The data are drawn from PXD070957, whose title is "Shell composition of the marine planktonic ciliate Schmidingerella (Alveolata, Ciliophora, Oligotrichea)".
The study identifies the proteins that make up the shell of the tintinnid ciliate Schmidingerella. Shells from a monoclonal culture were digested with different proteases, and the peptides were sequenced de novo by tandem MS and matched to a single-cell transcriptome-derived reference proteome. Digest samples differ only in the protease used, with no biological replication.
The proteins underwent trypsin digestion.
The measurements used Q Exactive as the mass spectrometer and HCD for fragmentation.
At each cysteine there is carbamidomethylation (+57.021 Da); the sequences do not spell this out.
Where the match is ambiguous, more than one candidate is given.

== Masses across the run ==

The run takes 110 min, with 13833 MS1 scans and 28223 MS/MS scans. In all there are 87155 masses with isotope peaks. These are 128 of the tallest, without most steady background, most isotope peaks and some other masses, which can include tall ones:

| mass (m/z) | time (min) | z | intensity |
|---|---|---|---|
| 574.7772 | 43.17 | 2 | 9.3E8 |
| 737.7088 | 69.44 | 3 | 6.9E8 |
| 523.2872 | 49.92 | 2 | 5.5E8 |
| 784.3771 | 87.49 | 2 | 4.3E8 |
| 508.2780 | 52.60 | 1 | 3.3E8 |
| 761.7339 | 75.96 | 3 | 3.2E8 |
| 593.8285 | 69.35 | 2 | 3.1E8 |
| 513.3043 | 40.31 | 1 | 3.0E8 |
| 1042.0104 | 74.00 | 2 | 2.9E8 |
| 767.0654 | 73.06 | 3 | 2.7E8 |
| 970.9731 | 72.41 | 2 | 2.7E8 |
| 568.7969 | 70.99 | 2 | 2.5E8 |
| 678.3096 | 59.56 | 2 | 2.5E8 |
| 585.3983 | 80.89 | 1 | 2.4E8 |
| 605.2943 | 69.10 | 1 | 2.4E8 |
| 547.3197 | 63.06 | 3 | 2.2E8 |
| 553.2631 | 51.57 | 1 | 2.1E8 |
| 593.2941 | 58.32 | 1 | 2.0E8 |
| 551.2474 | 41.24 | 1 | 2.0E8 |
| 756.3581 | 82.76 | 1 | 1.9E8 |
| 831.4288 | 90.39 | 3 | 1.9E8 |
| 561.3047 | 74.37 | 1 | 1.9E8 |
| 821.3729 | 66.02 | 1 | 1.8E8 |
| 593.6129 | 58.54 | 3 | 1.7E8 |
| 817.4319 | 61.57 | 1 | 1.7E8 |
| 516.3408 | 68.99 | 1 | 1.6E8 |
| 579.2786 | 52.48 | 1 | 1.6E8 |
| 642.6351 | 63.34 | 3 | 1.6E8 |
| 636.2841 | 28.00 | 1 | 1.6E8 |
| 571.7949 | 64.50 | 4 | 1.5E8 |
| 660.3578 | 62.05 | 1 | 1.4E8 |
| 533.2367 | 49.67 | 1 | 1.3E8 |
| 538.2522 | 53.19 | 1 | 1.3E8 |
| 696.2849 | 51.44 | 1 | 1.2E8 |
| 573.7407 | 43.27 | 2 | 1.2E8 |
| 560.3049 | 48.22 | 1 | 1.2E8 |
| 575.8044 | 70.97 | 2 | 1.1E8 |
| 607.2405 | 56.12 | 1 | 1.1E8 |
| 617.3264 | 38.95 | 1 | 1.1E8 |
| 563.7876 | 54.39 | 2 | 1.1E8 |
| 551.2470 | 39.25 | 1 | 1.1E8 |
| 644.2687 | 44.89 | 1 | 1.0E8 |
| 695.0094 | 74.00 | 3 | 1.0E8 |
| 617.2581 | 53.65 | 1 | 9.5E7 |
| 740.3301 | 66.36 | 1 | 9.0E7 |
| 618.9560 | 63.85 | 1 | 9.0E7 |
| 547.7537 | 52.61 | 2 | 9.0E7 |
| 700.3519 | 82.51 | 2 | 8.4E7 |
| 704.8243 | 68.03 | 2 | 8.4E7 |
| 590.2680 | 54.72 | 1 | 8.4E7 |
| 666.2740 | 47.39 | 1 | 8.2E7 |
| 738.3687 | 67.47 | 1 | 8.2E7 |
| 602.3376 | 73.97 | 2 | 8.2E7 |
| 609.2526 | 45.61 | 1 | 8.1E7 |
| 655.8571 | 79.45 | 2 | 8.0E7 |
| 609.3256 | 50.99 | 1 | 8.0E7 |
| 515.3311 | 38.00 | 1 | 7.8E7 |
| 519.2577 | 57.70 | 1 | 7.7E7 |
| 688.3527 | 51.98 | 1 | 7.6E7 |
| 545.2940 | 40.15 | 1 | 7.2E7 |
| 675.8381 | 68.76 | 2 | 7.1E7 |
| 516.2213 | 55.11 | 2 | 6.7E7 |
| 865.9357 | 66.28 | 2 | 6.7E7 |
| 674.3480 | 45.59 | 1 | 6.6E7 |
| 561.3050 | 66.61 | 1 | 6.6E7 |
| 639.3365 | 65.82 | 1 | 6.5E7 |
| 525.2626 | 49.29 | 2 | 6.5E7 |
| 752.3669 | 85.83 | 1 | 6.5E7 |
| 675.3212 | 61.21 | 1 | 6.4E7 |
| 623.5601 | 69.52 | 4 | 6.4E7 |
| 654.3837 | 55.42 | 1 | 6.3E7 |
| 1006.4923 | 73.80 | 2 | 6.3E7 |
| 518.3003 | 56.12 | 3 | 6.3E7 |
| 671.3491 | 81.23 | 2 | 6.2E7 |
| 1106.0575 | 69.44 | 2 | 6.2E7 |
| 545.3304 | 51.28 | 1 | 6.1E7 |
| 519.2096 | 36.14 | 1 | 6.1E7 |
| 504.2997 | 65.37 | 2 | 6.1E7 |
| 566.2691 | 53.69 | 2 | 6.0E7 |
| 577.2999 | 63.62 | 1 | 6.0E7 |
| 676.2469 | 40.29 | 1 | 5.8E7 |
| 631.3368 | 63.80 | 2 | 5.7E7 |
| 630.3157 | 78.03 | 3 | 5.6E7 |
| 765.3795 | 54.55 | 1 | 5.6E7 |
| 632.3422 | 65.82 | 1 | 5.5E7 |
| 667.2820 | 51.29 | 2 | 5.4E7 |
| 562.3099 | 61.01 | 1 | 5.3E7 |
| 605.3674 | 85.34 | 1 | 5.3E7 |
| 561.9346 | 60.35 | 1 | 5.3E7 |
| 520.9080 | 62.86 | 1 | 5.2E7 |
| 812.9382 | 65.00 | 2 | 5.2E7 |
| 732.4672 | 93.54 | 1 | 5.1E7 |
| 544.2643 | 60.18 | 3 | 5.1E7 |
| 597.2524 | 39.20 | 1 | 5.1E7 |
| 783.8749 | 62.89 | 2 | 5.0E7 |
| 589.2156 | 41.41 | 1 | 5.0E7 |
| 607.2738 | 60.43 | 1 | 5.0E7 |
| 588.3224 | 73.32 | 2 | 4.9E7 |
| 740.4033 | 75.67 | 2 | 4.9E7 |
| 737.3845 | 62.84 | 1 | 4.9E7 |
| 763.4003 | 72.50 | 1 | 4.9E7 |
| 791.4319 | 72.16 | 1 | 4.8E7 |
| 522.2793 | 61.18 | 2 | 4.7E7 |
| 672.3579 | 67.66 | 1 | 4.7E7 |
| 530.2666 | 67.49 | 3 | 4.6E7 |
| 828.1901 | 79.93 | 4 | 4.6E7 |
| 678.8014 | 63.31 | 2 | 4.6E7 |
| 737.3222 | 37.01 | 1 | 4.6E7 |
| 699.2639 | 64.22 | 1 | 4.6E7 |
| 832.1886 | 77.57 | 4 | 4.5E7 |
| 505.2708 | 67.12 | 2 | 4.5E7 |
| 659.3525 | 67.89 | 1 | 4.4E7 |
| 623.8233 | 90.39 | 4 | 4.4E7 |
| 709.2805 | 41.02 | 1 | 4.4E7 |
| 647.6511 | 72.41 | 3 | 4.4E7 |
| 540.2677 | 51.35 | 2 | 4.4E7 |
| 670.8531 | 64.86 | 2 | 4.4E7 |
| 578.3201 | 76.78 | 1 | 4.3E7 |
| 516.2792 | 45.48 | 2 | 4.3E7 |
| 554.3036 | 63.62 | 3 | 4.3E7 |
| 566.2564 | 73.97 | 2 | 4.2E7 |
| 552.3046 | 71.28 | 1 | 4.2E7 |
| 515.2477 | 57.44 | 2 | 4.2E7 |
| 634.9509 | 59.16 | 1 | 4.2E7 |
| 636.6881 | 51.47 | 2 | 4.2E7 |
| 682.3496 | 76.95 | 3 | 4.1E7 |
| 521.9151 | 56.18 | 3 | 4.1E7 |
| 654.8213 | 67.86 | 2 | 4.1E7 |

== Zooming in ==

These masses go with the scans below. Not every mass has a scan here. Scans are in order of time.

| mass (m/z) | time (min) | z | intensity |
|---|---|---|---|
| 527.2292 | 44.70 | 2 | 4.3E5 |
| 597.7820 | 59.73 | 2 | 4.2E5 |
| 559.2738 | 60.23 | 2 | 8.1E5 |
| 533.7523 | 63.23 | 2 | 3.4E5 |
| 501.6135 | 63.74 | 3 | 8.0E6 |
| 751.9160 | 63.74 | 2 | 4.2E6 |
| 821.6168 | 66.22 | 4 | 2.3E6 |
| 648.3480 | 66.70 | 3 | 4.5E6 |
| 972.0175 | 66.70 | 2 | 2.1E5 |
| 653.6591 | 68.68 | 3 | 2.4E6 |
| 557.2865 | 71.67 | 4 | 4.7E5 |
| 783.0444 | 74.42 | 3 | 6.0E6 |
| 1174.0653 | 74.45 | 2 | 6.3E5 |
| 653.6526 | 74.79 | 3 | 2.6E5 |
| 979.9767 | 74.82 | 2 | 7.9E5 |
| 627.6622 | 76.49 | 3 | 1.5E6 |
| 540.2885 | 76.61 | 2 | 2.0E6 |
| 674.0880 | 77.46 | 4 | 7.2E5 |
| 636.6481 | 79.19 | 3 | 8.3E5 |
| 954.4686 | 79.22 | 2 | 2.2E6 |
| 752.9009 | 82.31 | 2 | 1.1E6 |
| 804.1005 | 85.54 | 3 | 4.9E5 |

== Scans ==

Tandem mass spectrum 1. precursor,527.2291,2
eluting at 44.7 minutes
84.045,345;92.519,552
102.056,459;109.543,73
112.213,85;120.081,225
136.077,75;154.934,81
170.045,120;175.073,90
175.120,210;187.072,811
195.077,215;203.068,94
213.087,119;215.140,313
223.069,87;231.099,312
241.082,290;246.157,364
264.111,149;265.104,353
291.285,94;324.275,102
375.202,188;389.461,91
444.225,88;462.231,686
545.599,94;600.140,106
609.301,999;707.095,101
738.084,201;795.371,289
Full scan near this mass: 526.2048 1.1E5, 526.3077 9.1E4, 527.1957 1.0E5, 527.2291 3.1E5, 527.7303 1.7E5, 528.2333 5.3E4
Best hit: EEGEFSEAR - 0.99
Peak annotations: y1 (175.120) | y2 (246.157) | y3 (375.202) | y4 (462.231) | y5 (609.301) | y7 (795.371) | y4-H2O (444.225) | b2-H2O (241.082) | a1 (102.056) | a2 (231.099) | internal EG (187.072) | immonium E-H2O (84.045) | immonium F (120.081)

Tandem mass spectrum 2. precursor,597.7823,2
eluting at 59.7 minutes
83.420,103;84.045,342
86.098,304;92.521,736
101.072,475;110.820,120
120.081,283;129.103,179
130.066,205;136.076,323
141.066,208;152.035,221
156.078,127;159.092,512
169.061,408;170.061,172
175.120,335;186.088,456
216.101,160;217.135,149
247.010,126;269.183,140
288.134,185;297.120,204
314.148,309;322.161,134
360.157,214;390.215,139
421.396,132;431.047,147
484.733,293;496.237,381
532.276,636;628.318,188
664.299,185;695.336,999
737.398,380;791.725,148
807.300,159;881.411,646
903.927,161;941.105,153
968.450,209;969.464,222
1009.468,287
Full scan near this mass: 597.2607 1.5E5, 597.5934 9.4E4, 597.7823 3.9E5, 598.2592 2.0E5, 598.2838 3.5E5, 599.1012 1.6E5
Best hit: GQQWYEVER - 0.99
Peak annotations: y1 (175.120) | y4 (532.276) | y5 (695.336) | y6 (881.411) | y7 (1009.468) | b2 (186.088) | b3 (314.148) | y7-H2O^2 (496.237) | b2-NH3 (169.061) | b3-NH3 (297.120) | immonium E-H2O (84.045) | immonium Q (101.072) | immonium Y (136.076) | immonium W (159.092)

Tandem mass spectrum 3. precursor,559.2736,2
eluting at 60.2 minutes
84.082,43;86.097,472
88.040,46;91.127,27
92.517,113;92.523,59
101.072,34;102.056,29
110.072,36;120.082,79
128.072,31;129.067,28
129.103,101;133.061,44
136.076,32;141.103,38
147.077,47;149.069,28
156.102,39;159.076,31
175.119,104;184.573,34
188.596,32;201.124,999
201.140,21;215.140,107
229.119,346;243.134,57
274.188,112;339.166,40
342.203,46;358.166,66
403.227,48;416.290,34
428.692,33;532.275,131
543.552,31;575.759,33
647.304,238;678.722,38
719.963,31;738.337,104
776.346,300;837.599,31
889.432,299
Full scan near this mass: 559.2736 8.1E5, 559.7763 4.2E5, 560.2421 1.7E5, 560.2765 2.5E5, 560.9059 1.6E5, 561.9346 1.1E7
Best hit: DILEDEEVR - 0.99
Peak annotations: y1 (175.119) | y2 (274.188) | y3 (403.227) | y4 (532.275) | y5 (647.304) | y6 (776.346) | y7 (889.432) | b2 (229.119) | b3 (342.203) | a1 (88.040) | a2 (201.124) | internal LE-CO (215.140) | internal LE (243.134) | immonium L/I (86.097) | immonium E (102.056)

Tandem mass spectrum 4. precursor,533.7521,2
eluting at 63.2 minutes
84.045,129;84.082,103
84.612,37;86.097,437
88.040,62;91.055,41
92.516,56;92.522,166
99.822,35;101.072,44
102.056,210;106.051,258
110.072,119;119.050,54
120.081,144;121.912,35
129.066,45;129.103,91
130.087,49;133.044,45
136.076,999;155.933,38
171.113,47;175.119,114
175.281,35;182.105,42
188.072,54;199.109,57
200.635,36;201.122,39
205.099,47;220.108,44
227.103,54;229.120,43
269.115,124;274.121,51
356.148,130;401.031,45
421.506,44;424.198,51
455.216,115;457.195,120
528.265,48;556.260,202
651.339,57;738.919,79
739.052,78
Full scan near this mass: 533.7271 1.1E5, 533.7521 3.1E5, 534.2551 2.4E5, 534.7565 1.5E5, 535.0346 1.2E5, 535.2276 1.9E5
Best hit: TPEEVIEYS - 0.98
Peak annotations: y1 (106.051) | y2 (269.115) | b2 (199.109) | b4 (457.195) | b5 (556.260) | y1-H2O (88.040) | b6-H2O (651.339) | a2 (171.113) | a5 (528.265) | internal EV-CO (201.122) | internal PE (227.103) | internal EV (229.120) | internal PEE (356.148) | internal PEEV (455.216) | immonium E-H2O (84.045) | immonium L/I (86.097) | immonium E (102.056) | immonium Y (136.076)

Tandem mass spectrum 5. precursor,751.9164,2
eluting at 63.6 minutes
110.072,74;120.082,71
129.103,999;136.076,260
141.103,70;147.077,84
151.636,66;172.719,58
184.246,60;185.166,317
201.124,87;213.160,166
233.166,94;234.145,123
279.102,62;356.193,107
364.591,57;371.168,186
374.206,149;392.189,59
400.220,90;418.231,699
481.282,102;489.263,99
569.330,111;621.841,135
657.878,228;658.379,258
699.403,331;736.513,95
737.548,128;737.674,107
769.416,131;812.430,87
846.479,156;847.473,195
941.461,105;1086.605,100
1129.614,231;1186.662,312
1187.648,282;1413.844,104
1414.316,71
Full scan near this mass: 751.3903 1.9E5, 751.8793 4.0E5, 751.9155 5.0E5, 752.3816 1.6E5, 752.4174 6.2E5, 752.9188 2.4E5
Best hit: STKGPSVFPLAPSSK - 0.99
Peak annotations: y2 (234.145) | y4 (418.231) | y5 (489.263) | y7 (699.403) | y8 (846.479) | y11 (1129.614) | y12 (1186.662) | y13^2 (657.878) | b4 (374.206) | y1-H2O (129.103) | y4-H2O (400.220) | b4-H2O (356.193) | immonium F (120.082) | y13^2 13C (658.379)

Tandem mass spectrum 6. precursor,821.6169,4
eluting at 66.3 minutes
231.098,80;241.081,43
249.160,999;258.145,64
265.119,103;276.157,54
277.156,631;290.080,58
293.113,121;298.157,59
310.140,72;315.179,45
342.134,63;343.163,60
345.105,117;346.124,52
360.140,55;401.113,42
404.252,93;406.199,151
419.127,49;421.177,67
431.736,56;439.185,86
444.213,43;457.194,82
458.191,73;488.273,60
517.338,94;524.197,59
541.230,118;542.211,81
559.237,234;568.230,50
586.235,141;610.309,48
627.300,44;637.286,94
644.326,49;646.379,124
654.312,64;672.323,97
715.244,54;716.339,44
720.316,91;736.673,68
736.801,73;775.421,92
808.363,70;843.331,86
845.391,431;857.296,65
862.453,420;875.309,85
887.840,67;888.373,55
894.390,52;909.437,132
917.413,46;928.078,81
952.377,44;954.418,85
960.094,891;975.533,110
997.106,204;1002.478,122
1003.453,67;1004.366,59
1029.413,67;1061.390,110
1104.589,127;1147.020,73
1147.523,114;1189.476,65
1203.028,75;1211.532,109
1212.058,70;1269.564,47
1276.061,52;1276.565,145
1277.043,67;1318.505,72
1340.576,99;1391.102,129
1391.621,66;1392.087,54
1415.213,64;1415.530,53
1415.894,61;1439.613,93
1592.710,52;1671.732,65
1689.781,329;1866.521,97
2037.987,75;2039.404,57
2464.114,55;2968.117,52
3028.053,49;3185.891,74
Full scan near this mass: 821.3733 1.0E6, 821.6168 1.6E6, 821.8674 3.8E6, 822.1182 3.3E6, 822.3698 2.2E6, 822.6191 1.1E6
Best hit: IYEPTEEECEWKPDEEDEISEELKEK - 0.99
Peak annotations: y2 (276.157) | y3 (404.252) | y4 (517.338) | y5 (646.379) | y6 (775.421) | y7 (862.453) | y7^2 (431.736) | y8 (975.533) | y8^2 (488.273) | y9 (1104.589) | y10^2 (610.309) | y13 (1592.710) | y14 (1689.781) | y14^2 (845.391) | y15^2 (909.437) | y16^2 (1002.478) | y18^2 (1147.020) | y19^2 (1211.532) | y20^2 (1276.061) | y21^2 (1340.576) | y22^2 (1391.102) | y23^2 (1439.613) | y23^3 (960.094) | y23^4 (720.316) | b2 (277.156) | b3 (406.199) | b24^3 (1003.453) | y2-H2O (258.145) | y5-NH3^2 (315.179) | y19-NH3^2 (1203.028) | a2 (249.160) | internal TE (231.098) | internal YE-CO (265.119) | internal EC (290.080) | internal YE (293.113) | internal PDE (342.134) | internal SEE (346.124) | internal TEE (360.140) | internal EEC-H2O (401.113) | internal EEC (419.127) | internal EPTE (457.194) | internal PTEEE (586.235) | internal PDEEDE (715.244) | y18^2 13C (1147.523) | y20^2 13C (1276.565)

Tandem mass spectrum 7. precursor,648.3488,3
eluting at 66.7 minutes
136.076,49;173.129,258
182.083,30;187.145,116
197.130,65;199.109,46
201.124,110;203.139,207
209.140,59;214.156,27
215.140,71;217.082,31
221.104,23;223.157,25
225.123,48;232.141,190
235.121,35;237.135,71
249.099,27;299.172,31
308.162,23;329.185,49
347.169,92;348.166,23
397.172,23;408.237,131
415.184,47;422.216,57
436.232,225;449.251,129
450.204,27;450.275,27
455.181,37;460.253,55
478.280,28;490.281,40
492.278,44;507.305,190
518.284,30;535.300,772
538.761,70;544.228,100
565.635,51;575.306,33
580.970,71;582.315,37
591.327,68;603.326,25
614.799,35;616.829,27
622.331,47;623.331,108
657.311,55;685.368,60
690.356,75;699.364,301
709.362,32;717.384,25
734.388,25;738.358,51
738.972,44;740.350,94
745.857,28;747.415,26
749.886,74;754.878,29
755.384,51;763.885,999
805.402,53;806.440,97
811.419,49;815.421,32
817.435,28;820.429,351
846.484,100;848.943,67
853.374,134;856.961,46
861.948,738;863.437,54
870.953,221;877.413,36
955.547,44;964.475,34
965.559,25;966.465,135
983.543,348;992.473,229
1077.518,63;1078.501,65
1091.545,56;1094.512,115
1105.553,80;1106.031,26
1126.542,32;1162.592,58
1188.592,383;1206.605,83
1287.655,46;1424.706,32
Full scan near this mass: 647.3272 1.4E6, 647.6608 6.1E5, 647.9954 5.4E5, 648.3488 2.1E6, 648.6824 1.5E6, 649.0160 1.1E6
Best hit: LGQHVPTLHPTSEELTIA - 0.99
Peak annotations: y2 (203.139) | y8 (863.437) | b3 (299.172) | b4 (436.232) | b5 (535.300) | b8 (846.484) | b9 (983.543) | b9^2 (492.278) | b11^2 (591.327) | b13^2 (699.364) | b14^2 (763.885) | b15^2 (820.429) | b16^2 (870.953) | b13-H2O^2 (690.356) | b14-H2O^2 (754.878) | b15-H2O^2 (811.419) | b16-H2O^2 (861.948) | a4 (408.237) | a5 (507.305) | a9 (955.547) | internal TL-CO (187.145) | internal VP (197.130) | internal PT (199.109) | internal HV-CO (209.140) | internal TL (215.140) | internal SE (217.082) | internal HP (235.121) | internal HV (237.135) | internal PTSE (415.184) | internal GQHV (422.216) | internal PTLH (449.251) | internal PTSEE (544.228) | internal PTSEEL (657.311) | b14-H2O^2 13C (755.384)

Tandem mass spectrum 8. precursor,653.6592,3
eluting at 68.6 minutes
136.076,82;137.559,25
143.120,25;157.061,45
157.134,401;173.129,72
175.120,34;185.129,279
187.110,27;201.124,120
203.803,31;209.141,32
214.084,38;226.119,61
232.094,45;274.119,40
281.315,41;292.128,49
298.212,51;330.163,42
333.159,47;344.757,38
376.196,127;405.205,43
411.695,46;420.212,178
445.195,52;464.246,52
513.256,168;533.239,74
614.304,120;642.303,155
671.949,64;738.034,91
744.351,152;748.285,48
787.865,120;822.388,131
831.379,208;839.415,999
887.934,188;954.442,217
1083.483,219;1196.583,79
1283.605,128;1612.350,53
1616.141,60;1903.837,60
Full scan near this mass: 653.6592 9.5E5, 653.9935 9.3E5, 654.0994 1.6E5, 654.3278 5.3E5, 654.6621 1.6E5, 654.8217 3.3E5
Best hit: ALLSSGFSLEDPQTHSNR - 0.99
Peak annotations: y1 (175.120) | y3 (376.196) | y4 (513.256) | y5 (614.304) | y7 (839.415) | y7^2 (420.212) | y8 (954.442) | y9 (1083.483) | y10 (1196.583) | y11 (1283.605) | y11^2 (642.303) | y13^2 (744.351) | y14^2 (787.865) | y15^2 (831.379) | y16^2 (887.934) | b2 (185.129) | b3 (298.212) | y7-NH3 (822.388) | y7-NH3^2 (411.695) | y9-H2O^2 (533.239) | a2 (157.134) | internal LS-CO (173.129) | internal LS (201.124) | internal SSG-H2O (214.084) | internal PQ (226.119) | internal SSG (232.094) | internal SGF-H2O (274.119) | internal SGF (292.128) | internal SLED (445.195)

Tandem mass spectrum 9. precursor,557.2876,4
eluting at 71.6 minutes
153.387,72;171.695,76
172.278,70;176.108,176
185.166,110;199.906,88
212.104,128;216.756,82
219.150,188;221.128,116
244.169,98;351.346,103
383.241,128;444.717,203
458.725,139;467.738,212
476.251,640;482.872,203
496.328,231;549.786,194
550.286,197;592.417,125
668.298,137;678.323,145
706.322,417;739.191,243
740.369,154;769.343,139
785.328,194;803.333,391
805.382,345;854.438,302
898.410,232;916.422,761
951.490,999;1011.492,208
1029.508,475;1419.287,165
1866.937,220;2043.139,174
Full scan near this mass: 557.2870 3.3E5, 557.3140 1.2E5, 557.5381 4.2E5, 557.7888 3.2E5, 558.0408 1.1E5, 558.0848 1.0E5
Best hit: FTDHGSTGILVFPNEDLHVK - 0.90
Peak annotations: y3 (383.241) | y4 (496.328) | y7 (854.438) | y8 (951.490) | y8^2 (476.251) | y9^2 (549.786) | b8 (803.333) | b9 (916.422) | b10 (1029.508) | y8-NH3^2 (467.738) | b8-H2O (785.328) | b9-H2O (898.410) | b10-H2O (1011.492) | a2 (221.128) | internal PN (212.104) | internal PNEDLH (706.322) | y9^2 13C (550.286)

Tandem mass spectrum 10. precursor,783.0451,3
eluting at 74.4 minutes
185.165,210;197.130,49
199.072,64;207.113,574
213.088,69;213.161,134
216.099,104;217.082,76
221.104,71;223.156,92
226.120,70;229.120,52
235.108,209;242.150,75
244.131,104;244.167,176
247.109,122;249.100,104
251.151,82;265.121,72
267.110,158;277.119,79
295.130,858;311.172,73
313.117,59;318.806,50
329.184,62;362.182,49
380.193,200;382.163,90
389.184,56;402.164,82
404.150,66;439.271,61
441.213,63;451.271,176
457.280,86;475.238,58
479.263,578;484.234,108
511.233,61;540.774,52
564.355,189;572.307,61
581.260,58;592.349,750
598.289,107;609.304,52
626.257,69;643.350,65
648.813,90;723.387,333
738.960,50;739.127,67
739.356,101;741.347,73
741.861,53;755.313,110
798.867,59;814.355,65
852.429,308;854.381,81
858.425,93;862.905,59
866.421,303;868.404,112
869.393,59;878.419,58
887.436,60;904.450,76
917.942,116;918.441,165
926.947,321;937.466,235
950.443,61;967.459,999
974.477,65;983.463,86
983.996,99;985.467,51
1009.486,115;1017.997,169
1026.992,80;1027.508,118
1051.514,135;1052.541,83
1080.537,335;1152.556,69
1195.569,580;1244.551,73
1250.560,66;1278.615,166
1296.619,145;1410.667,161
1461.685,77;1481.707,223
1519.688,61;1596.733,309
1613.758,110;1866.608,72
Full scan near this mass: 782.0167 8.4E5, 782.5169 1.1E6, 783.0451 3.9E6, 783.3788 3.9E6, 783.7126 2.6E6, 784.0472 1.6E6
Best hit: VIEHIMEDLDTNADKQLSFE - 0.99
Peak annotations: y2 (295.130) | y3 (382.163) | y7 (866.421) | y8 (937.466) | y9 (1051.514) | y10 (1152.556) | b2 (213.161) | b4 (479.263) | b5 (592.349) | b6 (723.387) | b7 (852.429) | b8 (967.459) | b8^2 (484.234) | b9 (1080.537) | b9^2 (540.774) | b10 (1195.569) | b10^2 (598.289) | b11 (1296.619) | b11^2 (648.813) | b12 (1410.667) | b13 (1481.707) | b13^2 (741.347) | b14 (1596.733) | b14^2 (798.867) | b15^2 (862.905) | b16^2 (926.947) | b18^2 (1026.992) | y2-H2O (277.119) | y11-NH3 (1250.560) | y13-H2O^2 (739.356) | y15-H2O^2 (869.393) | b11-H2O (1278.615) | b16-H2O^2 (917.942) | b16-NH3^2 (918.441) | b17-H2O^2 (974.477) | b18-H2O^2 (1017.997) | a2 (185.165) | a4 (451.271) | a5 (564.355) | internal DT-H2O (199.072) | internal SF-CO (207.113) | internal TN (216.099) | internal DT (217.082) | internal HI-CO (223.156) | internal DL (229.120) | internal SF (235.108) | internal QL (242.150) | internal DK (244.131) | internal EH-H2O (249.100) | internal HI (251.151) | internal EH (267.110) | internal QLS-H2O (311.172) | internal QLS (329.184) | internal IEH-H2O (362.182) | internal IEH (380.193) | internal DTNA (402.164) | internal KQLS (457.280) | internal EHIM (511.233)

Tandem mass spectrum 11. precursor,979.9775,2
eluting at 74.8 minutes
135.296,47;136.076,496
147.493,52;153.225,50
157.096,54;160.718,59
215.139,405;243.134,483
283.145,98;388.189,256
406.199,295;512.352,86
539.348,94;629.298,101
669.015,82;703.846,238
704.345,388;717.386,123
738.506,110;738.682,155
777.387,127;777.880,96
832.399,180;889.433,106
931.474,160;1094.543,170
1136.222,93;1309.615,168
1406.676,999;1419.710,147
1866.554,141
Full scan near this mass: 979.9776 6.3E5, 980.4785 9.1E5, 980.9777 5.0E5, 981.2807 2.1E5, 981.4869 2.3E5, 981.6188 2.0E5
Best hit: EIYFPSQYVDQAELEK - 0.99
Peak annotations: y6 (717.386) | y7 (832.399) | y8 (931.474) | y9 (1094.543) | y11 (1309.615) | y12 (1406.676) | y12^2 (703.846) | y13^2 (777.387) | b2 (243.134) | b3 (406.199) | b3-H2O (388.189) | a2 (215.139) | immonium Y (136.076) | y12^2 13C (704.345)

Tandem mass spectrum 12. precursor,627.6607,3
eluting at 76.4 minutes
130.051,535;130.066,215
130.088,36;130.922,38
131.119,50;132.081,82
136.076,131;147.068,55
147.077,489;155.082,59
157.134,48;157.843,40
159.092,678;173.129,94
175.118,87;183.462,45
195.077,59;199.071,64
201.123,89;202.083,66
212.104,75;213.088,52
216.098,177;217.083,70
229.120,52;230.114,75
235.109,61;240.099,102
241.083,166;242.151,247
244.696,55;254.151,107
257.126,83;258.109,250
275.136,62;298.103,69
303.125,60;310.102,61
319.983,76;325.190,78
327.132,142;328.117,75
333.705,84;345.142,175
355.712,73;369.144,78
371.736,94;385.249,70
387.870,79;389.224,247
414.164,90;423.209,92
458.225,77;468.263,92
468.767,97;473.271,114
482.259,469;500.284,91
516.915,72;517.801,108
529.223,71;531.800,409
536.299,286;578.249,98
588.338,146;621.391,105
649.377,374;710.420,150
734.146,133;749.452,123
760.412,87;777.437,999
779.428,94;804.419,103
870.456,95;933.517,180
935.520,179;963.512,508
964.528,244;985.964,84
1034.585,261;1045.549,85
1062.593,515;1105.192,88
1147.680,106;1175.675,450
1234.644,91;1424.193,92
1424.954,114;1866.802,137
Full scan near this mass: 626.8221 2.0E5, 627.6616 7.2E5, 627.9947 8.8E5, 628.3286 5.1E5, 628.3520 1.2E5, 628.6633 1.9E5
Best hit: RHEILQWVLQTDSQQ - 0.99
Peak annotations: y1 (147.077) | y2 (275.136) | y5 (578.249) | b3 (423.209) | b4 (536.299) | b5 (649.377) | b5^2 (325.190) | b6 (777.437) | b6^2 (389.224) | b7 (963.512) | b7^2 (482.259) | b8 (1062.593) | b8^2 (531.800) | b9 (1175.675) | b9^2 (588.338) | b12^2 (760.412) | y1-NH3 (130.051) | y2-H2O (257.126) | y2-NH3 (258.109) | y3-NH3 (345.142) | b8-NH3 (1045.549) | a7 (935.520) | a9 (1147.680) | internal TD-H2O (199.071) | internal QT-H2O (212.104) | internal SQ (216.098) | internal TD (217.083) | internal QT (230.114) | internal LQ (242.151) | internal LQTD (458.225) | immonium W (159.092)

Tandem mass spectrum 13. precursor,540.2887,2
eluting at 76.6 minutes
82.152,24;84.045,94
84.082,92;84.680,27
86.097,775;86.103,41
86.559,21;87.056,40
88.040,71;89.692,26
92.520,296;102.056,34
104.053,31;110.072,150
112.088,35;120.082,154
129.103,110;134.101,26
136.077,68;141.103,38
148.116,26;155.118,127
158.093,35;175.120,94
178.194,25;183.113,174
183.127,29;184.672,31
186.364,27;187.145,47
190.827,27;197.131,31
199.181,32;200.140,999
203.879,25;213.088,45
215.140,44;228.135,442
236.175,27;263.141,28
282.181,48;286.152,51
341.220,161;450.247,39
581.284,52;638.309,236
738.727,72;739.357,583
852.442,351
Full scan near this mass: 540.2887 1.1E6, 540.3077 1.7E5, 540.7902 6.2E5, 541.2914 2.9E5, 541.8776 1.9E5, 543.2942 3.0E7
Best hit: NLITGMFQR - 0.99
Peak annotations: y1 (175.120) | y3 (450.247) | y4 (581.284) | y5 (638.309) | y6 (739.357) | y7 (852.442) | b2 (228.135) | b3 (341.220) | y1-NH3 (158.093) | y2-NH3 (286.152) | a1 (87.056) | a2 (200.140) | internal IT-CO (187.145) | internal IT (215.140) | immonium Q-NH3 (84.045) | immonium L/I (86.097) | immonium M (104.053) | immonium R-NH3 (112.088) | immonium F (120.082)

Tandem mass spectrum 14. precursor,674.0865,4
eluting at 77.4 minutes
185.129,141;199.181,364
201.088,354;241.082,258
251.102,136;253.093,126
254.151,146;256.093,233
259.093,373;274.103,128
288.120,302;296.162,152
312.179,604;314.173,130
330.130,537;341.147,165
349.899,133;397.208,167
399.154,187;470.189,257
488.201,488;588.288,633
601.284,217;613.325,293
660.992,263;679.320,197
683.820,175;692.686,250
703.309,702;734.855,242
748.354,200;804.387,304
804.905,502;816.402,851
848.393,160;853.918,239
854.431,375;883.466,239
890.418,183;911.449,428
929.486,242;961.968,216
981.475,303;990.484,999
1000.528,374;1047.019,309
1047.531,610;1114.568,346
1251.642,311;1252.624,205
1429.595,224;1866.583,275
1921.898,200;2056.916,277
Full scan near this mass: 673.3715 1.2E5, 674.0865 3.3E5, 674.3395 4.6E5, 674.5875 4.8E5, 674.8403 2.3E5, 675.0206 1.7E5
Best hit: SAEEAIIGTDVLQDHNAILDFEHR - 0.99
Peak annotations: y2 (312.179) | y4 (588.288) | y5 (703.309) | y6 (816.402) | y7 (929.486) | y8 (1000.528) | y9 (1114.568) | y10 (1251.642) | y11^2 (683.820) | y13^2 (804.387) | y15^2 (911.449) | y16^2 (961.968) | y17^2 (990.484) | y18^2 (1047.019) | b3 (288.120) | b5 (488.201) | b6 (601.284) | y17-H2O^2 (981.475) | b4-H2O (399.154) | b5-H2O (470.189) | b9-H2O (854.431) | internal AI (185.129) | internal AE (201.088) | internal EE-H2O (241.082) | internal DH (253.093) | internal GTD-H2O (256.093) | internal EE (259.093) | internal GTD (274.103) | internal EAI-H2O (296.162) | internal EAI (314.173) | internal AEE (330.130)

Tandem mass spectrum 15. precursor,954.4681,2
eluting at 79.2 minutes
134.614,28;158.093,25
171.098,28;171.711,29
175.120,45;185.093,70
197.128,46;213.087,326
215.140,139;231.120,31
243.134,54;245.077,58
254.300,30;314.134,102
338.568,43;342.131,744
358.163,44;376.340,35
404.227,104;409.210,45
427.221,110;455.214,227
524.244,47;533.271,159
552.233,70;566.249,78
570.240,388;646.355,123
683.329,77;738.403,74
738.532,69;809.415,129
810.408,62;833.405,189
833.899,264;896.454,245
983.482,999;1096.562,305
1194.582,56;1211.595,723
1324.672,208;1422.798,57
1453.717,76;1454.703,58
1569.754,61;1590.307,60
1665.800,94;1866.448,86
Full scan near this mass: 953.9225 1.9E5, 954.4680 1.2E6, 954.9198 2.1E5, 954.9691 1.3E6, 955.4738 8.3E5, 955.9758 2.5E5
Best hit: ELPDEIDISSYIEQTR - 0.99
Peak annotations: y1 (175.120) | y3 (404.227) | y4 (533.271) | y5 (646.355) | y6 (809.415) | y7 (896.454) | y8 (983.482) | y9 (1096.562) | y10 (1211.595) | y11 (1324.672) | y12 (1453.717) | y14 (1665.800) | y14^2 (833.405) | b2 (243.134) | b4 (455.214) | y1-NH3 (158.093) | y10-NH3 (1194.582) | b5-H2O (566.249) | a2 (215.140) | a4 (427.221) | internal PD-CO (185.093) | internal PD (213.087) | internal DE (245.077) | internal PDE (342.131) | internal DEI (358.163) | internal PDEID (570.240) | internal PDEIDI (683.329)

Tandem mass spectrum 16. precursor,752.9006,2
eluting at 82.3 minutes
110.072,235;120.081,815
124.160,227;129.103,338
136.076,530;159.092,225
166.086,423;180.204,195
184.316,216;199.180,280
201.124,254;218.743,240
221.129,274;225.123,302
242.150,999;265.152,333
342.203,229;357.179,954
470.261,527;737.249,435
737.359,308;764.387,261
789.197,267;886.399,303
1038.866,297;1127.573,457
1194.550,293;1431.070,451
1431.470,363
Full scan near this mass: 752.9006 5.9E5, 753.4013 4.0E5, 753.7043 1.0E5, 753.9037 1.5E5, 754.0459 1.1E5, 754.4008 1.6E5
Best hit: IQDLIDDKDALVF - 0.99
Peak annotations: y1 (166.086) | y2 (265.152) | b2 (242.150) | b3 (357.179) | b4 (470.261) | b10 (1127.573) | b2-NH3 (225.123) | internal DLI (342.203) | immonium F (120.081)

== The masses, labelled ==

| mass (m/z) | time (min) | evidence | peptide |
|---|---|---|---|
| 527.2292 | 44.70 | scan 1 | EEGEFSEAR |
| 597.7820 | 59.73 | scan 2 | GQQWYEVER |
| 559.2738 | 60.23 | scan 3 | DILEDEEVR |
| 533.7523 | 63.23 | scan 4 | TPEEVIEYS |
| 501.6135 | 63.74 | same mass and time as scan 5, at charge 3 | STKGPSVFPLAPSSK |
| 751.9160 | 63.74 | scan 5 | STKGPSVFPLAPSSK |
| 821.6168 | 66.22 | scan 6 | IYEPTEEECEWKPDEEDEISEELKEK |
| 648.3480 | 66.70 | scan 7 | LGQHVPTLHPTSEELTIA |
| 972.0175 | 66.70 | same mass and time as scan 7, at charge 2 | LGQHVPTLHPTSEELTIA |
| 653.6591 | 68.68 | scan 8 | ALLSSGFSLEDPQTHSNR |
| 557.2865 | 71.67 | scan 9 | FTDHGSTGILVFPNEDLHVK |
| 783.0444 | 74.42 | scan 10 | VIEHIMEDLDTNADKQLSFE |
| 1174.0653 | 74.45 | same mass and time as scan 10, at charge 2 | VIEHIMEDLDTNADKQLSFE |
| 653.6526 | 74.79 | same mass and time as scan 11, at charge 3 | EIYFPSQYVDQAELEK |
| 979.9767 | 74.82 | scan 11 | EIYFPSQYVDQAELEK |
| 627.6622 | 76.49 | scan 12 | RHEILQWVLQTDSQQ |
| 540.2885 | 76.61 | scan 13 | NLITGMFQR |
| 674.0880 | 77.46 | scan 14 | SAEEAIIGTDVLQDHNAILDFEHR |
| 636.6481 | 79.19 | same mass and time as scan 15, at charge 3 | ELPDEIDISSYIEQTR |
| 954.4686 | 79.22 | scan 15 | ELPDEIDISSYIEQTR |
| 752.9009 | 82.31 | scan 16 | IQDLIDDKDALVF |
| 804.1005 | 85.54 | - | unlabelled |